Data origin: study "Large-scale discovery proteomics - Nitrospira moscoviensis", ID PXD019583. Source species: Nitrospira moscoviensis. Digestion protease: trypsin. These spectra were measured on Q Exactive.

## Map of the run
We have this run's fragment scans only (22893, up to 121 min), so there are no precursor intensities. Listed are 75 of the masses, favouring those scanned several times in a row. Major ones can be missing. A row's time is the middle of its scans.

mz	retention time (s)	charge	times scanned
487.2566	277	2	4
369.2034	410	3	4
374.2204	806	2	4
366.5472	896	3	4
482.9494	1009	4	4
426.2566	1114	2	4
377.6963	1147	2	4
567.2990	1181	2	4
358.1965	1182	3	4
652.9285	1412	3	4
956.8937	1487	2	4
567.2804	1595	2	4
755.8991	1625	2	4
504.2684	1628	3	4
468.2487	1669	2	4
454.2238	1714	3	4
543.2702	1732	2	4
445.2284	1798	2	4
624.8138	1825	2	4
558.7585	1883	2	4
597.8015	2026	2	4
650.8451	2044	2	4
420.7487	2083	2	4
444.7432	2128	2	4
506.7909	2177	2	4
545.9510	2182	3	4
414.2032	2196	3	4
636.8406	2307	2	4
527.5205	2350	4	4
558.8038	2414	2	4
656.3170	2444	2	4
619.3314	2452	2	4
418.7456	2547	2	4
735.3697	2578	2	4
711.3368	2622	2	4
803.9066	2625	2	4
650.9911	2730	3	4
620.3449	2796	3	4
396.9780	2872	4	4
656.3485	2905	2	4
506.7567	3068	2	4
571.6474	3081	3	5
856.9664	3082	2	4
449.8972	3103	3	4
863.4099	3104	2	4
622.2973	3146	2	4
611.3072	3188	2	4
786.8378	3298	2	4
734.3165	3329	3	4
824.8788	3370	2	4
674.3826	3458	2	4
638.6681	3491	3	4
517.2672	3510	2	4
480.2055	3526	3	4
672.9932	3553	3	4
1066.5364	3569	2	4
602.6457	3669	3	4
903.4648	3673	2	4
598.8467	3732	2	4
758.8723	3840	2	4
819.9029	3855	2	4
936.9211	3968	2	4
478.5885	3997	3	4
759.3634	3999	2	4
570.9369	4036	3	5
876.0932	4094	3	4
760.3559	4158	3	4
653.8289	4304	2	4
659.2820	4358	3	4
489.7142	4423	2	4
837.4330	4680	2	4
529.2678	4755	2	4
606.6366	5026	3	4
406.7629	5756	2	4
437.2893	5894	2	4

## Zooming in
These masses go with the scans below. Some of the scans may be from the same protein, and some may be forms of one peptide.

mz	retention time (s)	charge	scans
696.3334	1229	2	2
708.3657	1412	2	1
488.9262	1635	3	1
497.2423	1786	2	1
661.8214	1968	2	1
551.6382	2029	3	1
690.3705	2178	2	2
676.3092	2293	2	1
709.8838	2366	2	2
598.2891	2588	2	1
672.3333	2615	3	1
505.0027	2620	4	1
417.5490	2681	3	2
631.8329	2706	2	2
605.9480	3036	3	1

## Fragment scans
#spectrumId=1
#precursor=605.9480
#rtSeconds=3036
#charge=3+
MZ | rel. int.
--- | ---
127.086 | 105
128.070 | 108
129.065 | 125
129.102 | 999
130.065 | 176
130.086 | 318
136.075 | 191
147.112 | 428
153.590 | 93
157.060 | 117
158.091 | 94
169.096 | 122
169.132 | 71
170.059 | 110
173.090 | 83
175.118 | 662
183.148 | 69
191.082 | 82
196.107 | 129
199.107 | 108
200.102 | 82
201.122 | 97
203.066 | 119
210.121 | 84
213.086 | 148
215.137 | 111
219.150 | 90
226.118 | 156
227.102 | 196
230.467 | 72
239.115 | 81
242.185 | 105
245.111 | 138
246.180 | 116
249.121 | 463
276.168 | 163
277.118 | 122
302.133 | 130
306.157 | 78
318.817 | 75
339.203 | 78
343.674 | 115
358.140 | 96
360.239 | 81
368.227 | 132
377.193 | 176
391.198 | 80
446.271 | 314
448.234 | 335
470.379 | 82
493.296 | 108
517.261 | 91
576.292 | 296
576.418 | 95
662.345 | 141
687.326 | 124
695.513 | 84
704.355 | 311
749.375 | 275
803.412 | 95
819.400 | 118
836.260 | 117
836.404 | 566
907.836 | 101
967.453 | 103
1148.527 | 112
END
Match: FEDFKDETVQQAAMR with an M+1 precursor (very high, 99%)
Source protein: 6-phosphofructokinase (NITMOv2_1057, A0A0K2G961)
Peak labels: 175.118 -> y1 +R, 306.157 -> y2 +M, 377.193 -> y3 +A, 448.234 -> y4 +A, 576.292 -> y5 +Q, 704.355 -> y6 +Q, 803.412 -> y7 +V, 517.261 -> y9++ +ET, 1148.527 -> y10 +D, 277.118 -> b2 +FE, 158.091 -> y1-NH3, 687.326 -> y6-NH3, 249.121 -> a2, 391.198 -> internal DFK

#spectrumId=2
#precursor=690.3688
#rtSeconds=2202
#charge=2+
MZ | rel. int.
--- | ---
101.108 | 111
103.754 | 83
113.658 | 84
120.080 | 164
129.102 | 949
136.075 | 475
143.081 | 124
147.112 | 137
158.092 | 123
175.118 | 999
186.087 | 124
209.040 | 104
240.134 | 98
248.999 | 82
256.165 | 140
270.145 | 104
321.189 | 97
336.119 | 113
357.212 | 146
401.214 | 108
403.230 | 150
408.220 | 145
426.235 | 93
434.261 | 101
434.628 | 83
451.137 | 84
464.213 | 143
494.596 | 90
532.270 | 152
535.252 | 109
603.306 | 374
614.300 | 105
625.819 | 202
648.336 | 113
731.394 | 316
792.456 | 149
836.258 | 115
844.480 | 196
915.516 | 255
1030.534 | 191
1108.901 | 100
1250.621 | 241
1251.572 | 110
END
Match: KGYDALKAELDR with an M+1 precursor (very high, 99%)
Source protein: Transcription elongation factor GreA (greA, A0A0K2GFI0)
Peak labels: 175.118 -> y1 +R, 403.230 -> y3 +LD, 532.270 -> y4 +E, 603.306 -> y5 +A, 731.394 -> y6 +K, 844.480 -> y7 +L, 915.516 -> y8 +A, 1030.534 -> y9 +D, 1250.621 -> y11 +GY, 625.819 -> y11++, 464.213 -> b4, 535.252 -> b5 +A, 648.336 -> b6 +L, 158.092 -> y1-NH3, 101.108 -> a1, 321.189 -> a3, 336.119 -> internal GYD, 136.075 -> Y immonium

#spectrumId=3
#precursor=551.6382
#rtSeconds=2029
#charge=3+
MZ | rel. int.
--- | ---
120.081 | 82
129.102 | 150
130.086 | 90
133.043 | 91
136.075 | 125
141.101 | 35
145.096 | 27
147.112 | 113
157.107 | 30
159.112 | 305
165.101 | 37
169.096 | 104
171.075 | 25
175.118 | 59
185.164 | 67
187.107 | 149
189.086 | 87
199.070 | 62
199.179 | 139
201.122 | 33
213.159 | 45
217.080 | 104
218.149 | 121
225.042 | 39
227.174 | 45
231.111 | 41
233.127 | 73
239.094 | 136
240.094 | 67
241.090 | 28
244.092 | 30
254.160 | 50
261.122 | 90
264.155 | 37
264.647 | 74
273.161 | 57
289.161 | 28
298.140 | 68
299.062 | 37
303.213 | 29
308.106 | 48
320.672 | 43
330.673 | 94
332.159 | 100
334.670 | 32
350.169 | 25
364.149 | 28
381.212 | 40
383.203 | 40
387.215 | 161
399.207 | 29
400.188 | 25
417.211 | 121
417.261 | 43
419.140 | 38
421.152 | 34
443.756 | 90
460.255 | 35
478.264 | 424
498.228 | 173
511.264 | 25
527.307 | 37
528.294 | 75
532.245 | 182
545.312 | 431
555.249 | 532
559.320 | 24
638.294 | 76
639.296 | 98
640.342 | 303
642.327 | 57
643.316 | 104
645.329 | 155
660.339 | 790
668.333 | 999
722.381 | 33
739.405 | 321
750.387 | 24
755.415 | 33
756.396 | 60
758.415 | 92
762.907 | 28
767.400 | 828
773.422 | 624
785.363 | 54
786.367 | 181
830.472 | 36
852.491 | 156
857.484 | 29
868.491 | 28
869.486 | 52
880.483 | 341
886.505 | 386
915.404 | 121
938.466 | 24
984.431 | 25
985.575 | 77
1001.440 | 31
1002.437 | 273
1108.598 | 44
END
Match: RLAPYATLVLQTER + a sodium ion in place of a proton (+21.982 Da) (site open) (low, 40%) or other (low, 60%)
Source protein: PAS domain S-box protein (NITMOv2_1448, A0A0K2GAA4), if the peptide is right
Peak labels: 175.118 -> y1 +R, 555.249 -> y4 +QTE[Cation:Na], 668.333 -> y5 +L, 334.670 -> y5++, 767.400 -> y6 +V, 880.483 -> y7 +L, 773.422 -> b7, 387.215 -> b7++, 886.505 -> b8 +L, 443.756 -> b8++, 985.575 -> b9 +V, 157.107 -> y1-H2O, 750.387 -> y6-NH3, 755.415 -> b7-H2O, 756.396 -> b7-NH3, 868.491 -> b8-H2O, 869.486 -> b8-NH3, 332.159 -> internal APY, 136.075 -> Y immonium

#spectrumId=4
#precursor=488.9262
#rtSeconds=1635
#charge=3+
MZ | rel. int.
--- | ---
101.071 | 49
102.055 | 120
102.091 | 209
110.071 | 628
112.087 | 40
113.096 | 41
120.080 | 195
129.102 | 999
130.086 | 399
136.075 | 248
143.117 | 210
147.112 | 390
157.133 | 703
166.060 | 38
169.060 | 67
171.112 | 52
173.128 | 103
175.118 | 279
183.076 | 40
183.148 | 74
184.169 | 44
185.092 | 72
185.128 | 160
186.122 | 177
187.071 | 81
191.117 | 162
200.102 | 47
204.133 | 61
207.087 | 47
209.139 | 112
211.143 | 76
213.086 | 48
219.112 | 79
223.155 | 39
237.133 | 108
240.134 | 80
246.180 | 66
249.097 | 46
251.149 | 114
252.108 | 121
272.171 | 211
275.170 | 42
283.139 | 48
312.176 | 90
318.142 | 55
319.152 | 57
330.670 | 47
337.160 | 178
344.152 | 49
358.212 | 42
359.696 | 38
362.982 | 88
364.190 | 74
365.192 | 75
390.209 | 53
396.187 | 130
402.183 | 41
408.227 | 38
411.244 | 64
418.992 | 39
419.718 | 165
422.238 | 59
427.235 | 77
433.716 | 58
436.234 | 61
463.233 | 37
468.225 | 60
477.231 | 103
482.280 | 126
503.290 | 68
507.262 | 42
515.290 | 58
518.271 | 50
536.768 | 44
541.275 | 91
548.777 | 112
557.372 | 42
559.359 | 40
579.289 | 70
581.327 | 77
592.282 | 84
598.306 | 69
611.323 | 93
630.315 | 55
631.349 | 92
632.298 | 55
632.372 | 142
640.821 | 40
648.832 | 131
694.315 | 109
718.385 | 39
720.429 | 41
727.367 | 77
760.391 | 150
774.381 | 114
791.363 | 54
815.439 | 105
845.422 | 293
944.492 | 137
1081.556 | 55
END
Match: AIAQHVAYEAVHR (very high, 99%)
Source protein: 6-phosphofructokinase (NITMOv2_1057, A0A0K2G961)
Peak labels: 175.118 -> y1 +R, 312.176 -> y2 +H, 411.244 -> y3 +V, 482.280 -> y4 +A, 611.323 -> y5 +E, 774.381 -> y6 +Y, 845.422 -> y7 +A, 944.492 -> y8 +V, 1081.556 -> y9 +H, 541.275 -> y9++, 640.821 -> y11++ +AQ, 185.128 -> b2 +AI, 157.133 -> a2, 337.160 -> internal AQH, 365.192 -> internal QHV, 101.071 -> Q immonium, 102.055 -> E immonium, 110.071 -> H immonium, 112.087 -> R-NH3 immonium, 136.075 -> Y immonium
Further peaks fit a co-eluting peptide: AFEQLSQR (2+), giving 219.112 -> b2, 390.209 -> y3, 503.290 -> y4, 631.349 -> y5, 760.391 -> y6

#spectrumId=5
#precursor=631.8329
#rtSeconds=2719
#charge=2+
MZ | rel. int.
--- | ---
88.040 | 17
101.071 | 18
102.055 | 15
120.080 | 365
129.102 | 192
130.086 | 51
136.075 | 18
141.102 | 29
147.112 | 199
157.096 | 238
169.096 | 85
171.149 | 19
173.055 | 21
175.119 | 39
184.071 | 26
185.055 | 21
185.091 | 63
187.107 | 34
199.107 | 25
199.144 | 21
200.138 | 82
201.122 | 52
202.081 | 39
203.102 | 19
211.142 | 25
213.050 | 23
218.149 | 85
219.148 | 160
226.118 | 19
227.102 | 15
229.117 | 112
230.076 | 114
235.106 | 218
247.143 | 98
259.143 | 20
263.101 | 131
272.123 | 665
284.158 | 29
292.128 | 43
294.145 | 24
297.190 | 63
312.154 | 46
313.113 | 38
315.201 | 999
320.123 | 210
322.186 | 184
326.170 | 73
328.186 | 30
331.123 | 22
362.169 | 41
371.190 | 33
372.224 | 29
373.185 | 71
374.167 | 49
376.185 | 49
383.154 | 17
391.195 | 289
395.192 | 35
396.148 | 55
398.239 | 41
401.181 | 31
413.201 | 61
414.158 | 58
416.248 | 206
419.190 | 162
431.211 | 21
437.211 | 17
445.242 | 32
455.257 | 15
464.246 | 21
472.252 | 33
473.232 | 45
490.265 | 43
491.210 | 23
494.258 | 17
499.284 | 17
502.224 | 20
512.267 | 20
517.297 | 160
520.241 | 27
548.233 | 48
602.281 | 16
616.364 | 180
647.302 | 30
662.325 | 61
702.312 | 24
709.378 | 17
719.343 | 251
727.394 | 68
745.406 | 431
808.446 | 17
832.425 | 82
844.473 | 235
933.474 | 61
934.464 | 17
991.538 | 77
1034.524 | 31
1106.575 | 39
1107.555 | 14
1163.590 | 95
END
Match: VGDFVEVTTPAK (very high, 99%)
Source protein: Transcription elongation factor GreA (greA, A0A0K2GFI0)
Peak labels: 147.112 -> y1 +K, 218.149 -> y2 +A, 315.201 -> y3 +P, 416.248 -> y4 +T, 517.297 -> y5 +T, 616.364 -> y6 +V, 745.406 -> y7 +E, 844.473 -> y8 +V, 991.538 -> y9 +F, 1106.575 -> y10 +D, 1163.590 -> y11 +G, 157.096 -> b2 +VG, 272.123 -> b3 +D, 419.190 -> b4 +F, 647.302 -> b6 +VE, 130.086 -> y1-NH3, 200.138 -> y2-H2O, 201.122 -> y2-NH3, 297.190 -> y3-H2O, 398.239 -> y4-H2O, 499.284 -> y5-H2O, 727.394 -> y7-H2O, 401.181 -> b4-H2O, 129.102 -> a2, 391.195 -> a4, 141.102 -> internal PA-CO, 169.096 -> internal PA, 173.055 -> internal GD, 185.091 -> internal TT-H2O, 199.107 -> internal TP, 203.102 -> internal TT, 219.148 -> internal FV-CO, 229.117 -> internal VE, 235.106 -> internal DF-CO, 247.143 -> internal FV, 263.101 -> internal DF, 320.123 -> internal GDF, 328.186 -> internal VEV, 362.169 -> internal DFV, 371.190 -> internal TTPA, 376.185 -> internal FVE, 431.211 -> internal EVTT, 491.210 -> internal DFVE, 88.040 -> D immonium, 102.055 -> E immonium, 120.080 -> F immonium
Further peaks fit a co-eluting peptide: NDTTIGPQDFR (2+), giving 175.119 -> y1, 230.076 -> b2, 322.186 -> y2, 331.123 -> b3, 437.211 -> y3, 662.325 -> y5, 719.343 -> y6, 832.425 -> y7, 933.474 -> y8, 1034.524 -> y9

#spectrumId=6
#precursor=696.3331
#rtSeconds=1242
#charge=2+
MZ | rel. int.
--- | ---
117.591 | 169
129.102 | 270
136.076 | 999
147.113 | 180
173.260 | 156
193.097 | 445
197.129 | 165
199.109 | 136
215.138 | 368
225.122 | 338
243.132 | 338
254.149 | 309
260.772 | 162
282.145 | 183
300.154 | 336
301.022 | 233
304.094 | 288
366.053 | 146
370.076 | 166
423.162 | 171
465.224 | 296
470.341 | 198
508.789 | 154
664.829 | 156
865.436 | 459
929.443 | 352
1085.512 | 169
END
Match: ELGYPTHAGTM[Oxidation]AK (high, 90%)
Source protein: Putative nitrate ABC transporter, nitrate binding protein NrtA (NITMOv2_1271, A0A0K2GA00)
Peak labels: 147.113 -> y1 +K, 929.443 -> y9, 465.224 -> y9++, 243.132 -> b2 +EL, 300.154 -> b3 +G, 129.102 -> y1-H2O, 225.122 -> b2-H2O, 282.145 -> b3-H2O, 215.138 -> a2, 136.076 -> Y immonium

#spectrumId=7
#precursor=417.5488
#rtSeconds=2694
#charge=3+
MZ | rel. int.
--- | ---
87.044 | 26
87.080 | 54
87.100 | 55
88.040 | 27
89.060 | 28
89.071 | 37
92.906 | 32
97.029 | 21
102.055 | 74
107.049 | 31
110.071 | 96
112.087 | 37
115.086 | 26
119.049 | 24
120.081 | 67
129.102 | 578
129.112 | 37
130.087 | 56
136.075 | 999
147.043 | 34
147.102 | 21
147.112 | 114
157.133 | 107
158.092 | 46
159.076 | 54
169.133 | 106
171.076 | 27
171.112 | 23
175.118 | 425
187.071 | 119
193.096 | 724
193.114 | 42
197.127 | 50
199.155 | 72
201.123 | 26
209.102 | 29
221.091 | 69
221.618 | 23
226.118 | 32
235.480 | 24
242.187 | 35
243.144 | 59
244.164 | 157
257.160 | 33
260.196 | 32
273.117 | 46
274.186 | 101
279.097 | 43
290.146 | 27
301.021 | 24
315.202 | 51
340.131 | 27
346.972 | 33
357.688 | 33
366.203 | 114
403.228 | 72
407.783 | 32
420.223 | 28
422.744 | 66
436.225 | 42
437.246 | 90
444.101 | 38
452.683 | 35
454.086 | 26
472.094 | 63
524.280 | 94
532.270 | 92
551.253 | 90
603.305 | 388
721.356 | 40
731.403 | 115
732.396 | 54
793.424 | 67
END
Match: GYDALKAELDR (very high, 99%)
Source protein: Transcription elongation factor GreA (greA, A0A0K2GFI0)
Peak labels: 175.118 -> y1 +R, 290.146 -> y2 +D, 403.228 -> y3 +L, 532.270 -> y4 +E, 603.305 -> y5 +A, 731.403 -> y6 +K, 366.203 -> y6++, 422.744 -> y7++ +L, 221.091 -> b2 +GY, 158.092 -> y1-NH3, 273.117 -> y2-NH3, 193.114 -> y3-H2O++, 357.688 -> y6-NH3++, 193.096 -> a2, 159.076 -> internal DA-CO, 187.071 -> internal DA, 242.187 -> internal LK, 279.097 -> internal YD, 88.040 -> D immonium, 102.055 -> E immonium, 112.087 -> R-NH3 immonium, 129.112 -> R immonium, 136.075 -> Y immonium

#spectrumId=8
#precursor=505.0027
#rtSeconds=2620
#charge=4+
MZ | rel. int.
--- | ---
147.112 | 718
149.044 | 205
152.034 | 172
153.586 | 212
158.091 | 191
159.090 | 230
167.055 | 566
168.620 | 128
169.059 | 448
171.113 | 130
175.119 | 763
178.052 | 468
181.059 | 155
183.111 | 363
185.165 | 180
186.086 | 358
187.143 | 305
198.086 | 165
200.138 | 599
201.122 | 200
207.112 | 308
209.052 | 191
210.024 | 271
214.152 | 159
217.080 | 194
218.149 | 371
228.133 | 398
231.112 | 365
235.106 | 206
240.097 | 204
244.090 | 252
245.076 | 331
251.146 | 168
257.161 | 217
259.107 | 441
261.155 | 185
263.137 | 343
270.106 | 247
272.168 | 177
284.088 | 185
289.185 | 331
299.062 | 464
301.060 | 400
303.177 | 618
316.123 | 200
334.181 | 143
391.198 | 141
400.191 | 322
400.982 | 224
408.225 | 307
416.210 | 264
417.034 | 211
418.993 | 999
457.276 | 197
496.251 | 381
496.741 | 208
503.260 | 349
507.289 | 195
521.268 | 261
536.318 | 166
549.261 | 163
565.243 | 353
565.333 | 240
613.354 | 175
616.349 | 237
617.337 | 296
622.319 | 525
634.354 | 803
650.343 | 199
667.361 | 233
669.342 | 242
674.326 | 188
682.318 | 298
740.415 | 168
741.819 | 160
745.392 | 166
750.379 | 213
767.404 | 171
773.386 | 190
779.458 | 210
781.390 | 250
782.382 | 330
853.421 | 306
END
Match: KQYTLVGQDEADMKFNK with an M+2 precursor (very high, 99%)
Source protein: Transcription elongation factor GreA (greA, A0A0K2GFI0)
Peak labels: 147.112 -> y1 +K, 261.155 -> y2 +N, 408.225 -> y3 +F, 536.318 -> y4 +K, 667.361 -> y5 +M, 334.181 -> y5++, 782.382 -> y6 +D, 853.421 -> y7 +A, 257.161 -> b2 +KQ, 521.268 -> b4 +YT, 634.354 -> b5 +L, 391.198 -> y3-NH3, 650.343 -> y5-NH3, 682.318 -> y12-H2O++, 503.260 -> b4-H2O, 616.349 -> b5-H2O, 617.337 -> b5-NH3

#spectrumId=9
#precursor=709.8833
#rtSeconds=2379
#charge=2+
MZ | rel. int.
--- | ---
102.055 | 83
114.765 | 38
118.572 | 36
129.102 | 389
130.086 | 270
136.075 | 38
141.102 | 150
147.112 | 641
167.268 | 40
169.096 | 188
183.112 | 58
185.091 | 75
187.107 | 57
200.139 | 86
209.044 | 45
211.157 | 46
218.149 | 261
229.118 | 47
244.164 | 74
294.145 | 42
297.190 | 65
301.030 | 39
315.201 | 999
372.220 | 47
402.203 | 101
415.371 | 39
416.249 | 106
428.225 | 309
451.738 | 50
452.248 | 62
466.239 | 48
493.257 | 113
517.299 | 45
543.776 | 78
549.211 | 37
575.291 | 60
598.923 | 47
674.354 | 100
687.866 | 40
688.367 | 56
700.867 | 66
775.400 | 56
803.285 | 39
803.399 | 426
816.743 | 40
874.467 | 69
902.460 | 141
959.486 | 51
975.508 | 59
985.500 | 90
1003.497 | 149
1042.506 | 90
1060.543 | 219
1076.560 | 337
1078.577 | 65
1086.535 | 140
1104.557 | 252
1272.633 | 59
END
Against scan 5, the neutral mass is about 156.10 Da heavier. Recurring here: that scan's y1, y2, y3, y4 and y5. Shifted by that mass: that scan's b3 to 428.225 (b4 here), b4 to 575.291 (b5 here), b6 to 803.399 (b7 here).
Match: RVGDFVEVTTPAK (very high, 99%)
Source protein: Transcription elongation factor GreA (greA, A0A0K2GFI0)
Peak labels: 147.112 -> y1 +K, 218.149 -> y2 +A, 315.201 -> y3 +P, 416.249 -> y4 +T, 517.299 -> y5 +T, 428.225 -> b4, 575.291 -> b5 +F, 674.354 -> b6 +V, 803.399 -> b7 +E, 402.203 -> b7++, 902.460 -> b8 +V, 451.738 -> b8++, 1104.557 -> b10 +TT, 129.102 -> y1-H2O, 130.086 -> y1-NH3, 200.139 -> y2-H2O, 297.190 -> y3-H2O, 985.500 -> b9-H2O, 493.257 -> b9-H2O++, 543.776 -> b10-H2O++, 141.102 -> internal PA-CO, 169.096 -> internal PA, 229.118 -> internal VE, 102.055 -> E immonium

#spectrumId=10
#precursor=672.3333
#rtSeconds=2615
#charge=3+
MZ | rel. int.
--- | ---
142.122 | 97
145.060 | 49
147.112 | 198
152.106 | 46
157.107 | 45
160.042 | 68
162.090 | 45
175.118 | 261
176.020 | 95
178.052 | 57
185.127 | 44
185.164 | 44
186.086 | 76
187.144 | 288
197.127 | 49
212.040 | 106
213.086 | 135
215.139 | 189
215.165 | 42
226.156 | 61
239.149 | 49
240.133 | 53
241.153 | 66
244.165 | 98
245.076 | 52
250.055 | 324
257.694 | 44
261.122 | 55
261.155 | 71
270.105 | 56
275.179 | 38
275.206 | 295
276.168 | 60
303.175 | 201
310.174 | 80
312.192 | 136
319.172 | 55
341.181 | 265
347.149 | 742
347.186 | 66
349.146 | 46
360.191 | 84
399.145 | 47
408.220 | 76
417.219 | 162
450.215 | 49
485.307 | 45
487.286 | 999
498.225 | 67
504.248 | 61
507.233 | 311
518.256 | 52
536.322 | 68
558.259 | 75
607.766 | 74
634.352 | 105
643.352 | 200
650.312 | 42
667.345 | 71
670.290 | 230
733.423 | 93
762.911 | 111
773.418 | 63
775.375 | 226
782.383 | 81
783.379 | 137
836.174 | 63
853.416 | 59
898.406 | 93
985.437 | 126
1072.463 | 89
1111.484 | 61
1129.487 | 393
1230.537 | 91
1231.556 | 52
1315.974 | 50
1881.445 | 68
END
Match: KQYTLVGQDEADMKFNK (high, 90%)
Source protein: Transcription elongation factor GreA (greA, A0A0K2GFI0)
Peak labels: 147.112 -> y1 +K, 261.155 -> y2 +N, 408.220 -> y3 +F, 536.322 -> y4 +K, 782.383 -> y6 +DM, 853.416 -> y7 +A, 634.352 -> b5, 733.423 -> b6 +V, 239.149 -> b2-H2O, 240.133 -> b2-NH3, 504.248 -> b4-NH3, 773.418 -> b7-NH3

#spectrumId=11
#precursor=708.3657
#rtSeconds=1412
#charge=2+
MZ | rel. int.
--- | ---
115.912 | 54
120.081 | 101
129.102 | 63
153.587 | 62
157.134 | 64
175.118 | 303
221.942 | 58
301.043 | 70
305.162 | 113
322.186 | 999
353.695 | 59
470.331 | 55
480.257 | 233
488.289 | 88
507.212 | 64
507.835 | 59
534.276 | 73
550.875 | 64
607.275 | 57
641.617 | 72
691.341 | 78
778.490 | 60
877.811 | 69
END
Match: no peptide assigned

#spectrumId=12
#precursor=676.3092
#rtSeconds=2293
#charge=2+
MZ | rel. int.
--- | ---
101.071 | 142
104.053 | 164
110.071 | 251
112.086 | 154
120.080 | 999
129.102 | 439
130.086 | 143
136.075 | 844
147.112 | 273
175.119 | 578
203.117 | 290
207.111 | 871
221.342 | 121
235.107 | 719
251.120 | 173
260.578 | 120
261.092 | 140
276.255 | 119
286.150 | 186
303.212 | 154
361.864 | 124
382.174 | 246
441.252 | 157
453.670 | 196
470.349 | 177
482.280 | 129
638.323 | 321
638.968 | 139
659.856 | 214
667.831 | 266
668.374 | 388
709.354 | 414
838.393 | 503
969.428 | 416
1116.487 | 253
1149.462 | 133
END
Match: AYFMEAGYDRK with an M+1 precursor (very high, 99%)
Source protein: Putative Ferredoxin reductase (NITMOv2_4316, A0A0K2GJ76)
Peak labels: 147.112 -> y1 +K, 303.212 -> y2 +R, 638.323 -> y5 +GYD, 709.354 -> y6 +A, 838.393 -> y7 +E, 235.107 -> b2 +AY, 382.174 -> b3 +F, 129.102 -> y1-H2O, 130.086 -> y1-NH3, 207.111 -> a2, 104.053 -> M immonium, 112.086 -> R-NH3 immonium, 120.080 -> F immonium, 136.075 -> Y immonium

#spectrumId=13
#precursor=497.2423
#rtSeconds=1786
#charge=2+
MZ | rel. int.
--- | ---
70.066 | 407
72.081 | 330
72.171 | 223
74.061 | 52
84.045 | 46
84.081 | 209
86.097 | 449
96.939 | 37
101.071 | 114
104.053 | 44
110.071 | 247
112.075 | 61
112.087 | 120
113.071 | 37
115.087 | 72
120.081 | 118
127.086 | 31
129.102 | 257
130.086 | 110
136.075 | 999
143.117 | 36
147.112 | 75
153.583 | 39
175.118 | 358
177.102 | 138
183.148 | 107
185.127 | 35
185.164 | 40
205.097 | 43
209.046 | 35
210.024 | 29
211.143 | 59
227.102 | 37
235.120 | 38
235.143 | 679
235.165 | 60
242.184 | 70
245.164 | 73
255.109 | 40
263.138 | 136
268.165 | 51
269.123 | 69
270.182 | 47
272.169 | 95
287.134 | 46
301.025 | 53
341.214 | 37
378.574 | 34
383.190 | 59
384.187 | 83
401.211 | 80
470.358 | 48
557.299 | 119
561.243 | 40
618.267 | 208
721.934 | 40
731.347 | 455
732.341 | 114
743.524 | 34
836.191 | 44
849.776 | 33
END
Match: YVLGC[Carbamidomethyl]PER (very high, 99%)
Source protein: Uncharacterized protein (NITMOv2_2021, A0A0K2GBW8)
Peak labels: 175.118 -> y1 +R, 401.211 -> y3 +PE, 561.243 -> y4 +C[Carbamidomethyl], 618.267 -> y5 +G, 731.347 -> y6 +L, 263.138 -> b2 +YV, 287.134 -> y2-NH3, 384.187 -> y3-NH3, 235.143 -> a2, 227.102 -> internal PE, 270.182 -> internal VLG, 70.066 -> P immonium, 72.081 -> V immonium, 84.045 -> E-H2O immonium, 86.097 -> L/I immonium, 112.087 -> R-NH3 immonium, 136.075 -> Y immonium

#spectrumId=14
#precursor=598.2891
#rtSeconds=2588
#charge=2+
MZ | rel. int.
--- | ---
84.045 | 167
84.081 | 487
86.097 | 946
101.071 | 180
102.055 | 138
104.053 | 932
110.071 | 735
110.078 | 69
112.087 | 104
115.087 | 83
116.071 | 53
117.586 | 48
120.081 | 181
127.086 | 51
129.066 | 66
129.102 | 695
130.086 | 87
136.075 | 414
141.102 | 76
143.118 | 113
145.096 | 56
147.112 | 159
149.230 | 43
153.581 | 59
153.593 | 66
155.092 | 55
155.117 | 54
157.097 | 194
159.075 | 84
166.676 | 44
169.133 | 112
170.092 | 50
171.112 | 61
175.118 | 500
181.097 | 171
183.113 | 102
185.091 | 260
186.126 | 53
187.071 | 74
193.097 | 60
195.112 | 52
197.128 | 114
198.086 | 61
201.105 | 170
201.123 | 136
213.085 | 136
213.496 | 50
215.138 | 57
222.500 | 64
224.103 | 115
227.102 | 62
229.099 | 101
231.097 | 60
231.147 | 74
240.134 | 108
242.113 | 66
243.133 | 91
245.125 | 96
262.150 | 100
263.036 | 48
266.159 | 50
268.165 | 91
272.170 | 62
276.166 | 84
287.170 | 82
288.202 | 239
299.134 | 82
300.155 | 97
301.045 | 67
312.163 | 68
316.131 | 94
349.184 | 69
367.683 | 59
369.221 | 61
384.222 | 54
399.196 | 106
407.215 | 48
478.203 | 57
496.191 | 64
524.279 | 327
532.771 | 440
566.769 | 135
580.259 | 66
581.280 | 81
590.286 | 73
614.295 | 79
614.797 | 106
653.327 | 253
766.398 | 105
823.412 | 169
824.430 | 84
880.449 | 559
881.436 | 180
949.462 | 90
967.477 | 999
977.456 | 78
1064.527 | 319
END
Match: MPSGGLEYVSR (very high, 99%)
Source protein: Putative Response regulator, CheY-like (NITMOv2_3990, A0A0K2GHN0)
Peak labels: 175.118 -> y1 +R, 262.150 -> y2 +S, 524.279 -> y4 +YV, 653.327 -> y5 +E, 766.398 -> y6 +L, 880.449 -> y8 +GG, 967.477 -> y9 +S, 1064.527 -> y10 +P, 532.771 -> y10++, 229.099 -> b2 +MP, 316.131 -> b3 +S, 245.125 -> y2-NH3, 949.462 -> y9-H2O, 201.105 -> a2, 143.118 -> internal GL-CO, 157.097 -> internal PS-CO, 171.112 -> internal GL, 185.091 -> internal PS, 215.138 -> internal LE-CO, 224.103 -> internal PSG-H2O, 242.113 -> internal PSG, 243.133 -> internal LE, 299.134 -> internal PSGG, 300.155 -> internal GLE, 84.045 -> E-H2O immonium, 86.097 -> L/I immonium, 102.055 -> E immonium, 104.053 -> M immonium, 112.087 -> R-NH3 immonium, 136.075 -> Y immonium

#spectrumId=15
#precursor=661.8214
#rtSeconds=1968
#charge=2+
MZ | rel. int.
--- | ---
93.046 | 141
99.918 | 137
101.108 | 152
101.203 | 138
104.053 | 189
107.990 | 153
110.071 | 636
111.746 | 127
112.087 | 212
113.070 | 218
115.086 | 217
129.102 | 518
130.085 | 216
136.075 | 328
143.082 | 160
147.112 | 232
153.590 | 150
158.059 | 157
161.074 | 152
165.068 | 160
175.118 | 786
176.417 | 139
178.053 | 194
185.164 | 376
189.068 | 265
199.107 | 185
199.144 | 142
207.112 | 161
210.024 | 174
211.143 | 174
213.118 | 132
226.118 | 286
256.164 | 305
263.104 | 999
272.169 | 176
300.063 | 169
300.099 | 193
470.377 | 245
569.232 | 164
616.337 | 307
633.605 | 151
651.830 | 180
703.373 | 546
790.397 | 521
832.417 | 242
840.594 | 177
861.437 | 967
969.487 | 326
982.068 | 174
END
Match: GMSSVASSPIGSSR (high, 90%)
Source protein: 6-phosphofructokinase (NITMOv2_1057, A0A0K2G961)
Peak labels: 175.118 -> y1 +R, 616.337 -> y6, 703.373 -> y7 +S, 790.397 -> y8 +S, 861.437 -> y9 +A, 189.068 -> b2 +GM, 161.074 -> a2, 104.053 -> M immonium, 112.087 -> R-NH3 immonium

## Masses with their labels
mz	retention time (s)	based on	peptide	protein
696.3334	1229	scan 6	ELGYPTHAGTM[Oxidation]AK	Putative nitrate ABC transporter, nitrate binding protein NrtA (A0A0K2GA00)
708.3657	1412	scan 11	no label	-
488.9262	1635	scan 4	AIAQHVAYEAVHR	6-phosphofructokinase (A0A0K2G961)
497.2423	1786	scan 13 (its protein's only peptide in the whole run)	YVLGC[Carbamidomethyl]PER	Uncharacterized protein (A0A0K2GBW8) (rests on one peptide)
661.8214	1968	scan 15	GMSSVASSPIGSSR	6-phosphofructokinase (A0A0K2G961)
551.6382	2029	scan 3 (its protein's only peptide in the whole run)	RLAPYATLVLQTER + a sodium ion in place of a proton (+21.982 Da) (site open) (only a guess)	PAS domain S-box protein (A0A0K2GAA4), if the peptide is right (rests on one peptide)
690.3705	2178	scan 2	KGYDALKAELDR with an M+1 precursor	greA
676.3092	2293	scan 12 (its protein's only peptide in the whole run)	AYFMEAGYDRK with an M+1 precursor	Putative Ferredoxin reductase (A0A0K2GJ76) (rests on one peptide)
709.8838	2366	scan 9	RVGDFVEVTTPAK	greA
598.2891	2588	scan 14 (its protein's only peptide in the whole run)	MPSGGLEYVSR	Putative Response regulator, CheY-like (A0A0K2GHN0) (rests on one peptide)
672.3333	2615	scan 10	KQYTLVGQDEADMKFNK	greA
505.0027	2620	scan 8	KQYTLVGQDEADMKFNK with an M+2 precursor	greA
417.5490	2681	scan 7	GYDALKAELDR	greA
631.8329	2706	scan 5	VGDFVEVTTPAK	greA
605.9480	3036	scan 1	FEDFKDETVQQAAMR with an M+1 precursor	6-phosphofructokinase (A0A0K2G961)

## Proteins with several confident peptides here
- Scans 1, 4 and 15: 3 peptides of 6-phosphofructokinase (NITMOv2_1057, A0A0K2G961). These scans cover residues 482-510 and 712-724 of its 776 residues.
- Scans 2, 5, 7, 8, 9 and 10: 5 peptides of Transcription elongation factor GreA (greA, A0A0K2GFI0). These scans cover residues 8-19, 101-117 and 132-144 of its 158 residues.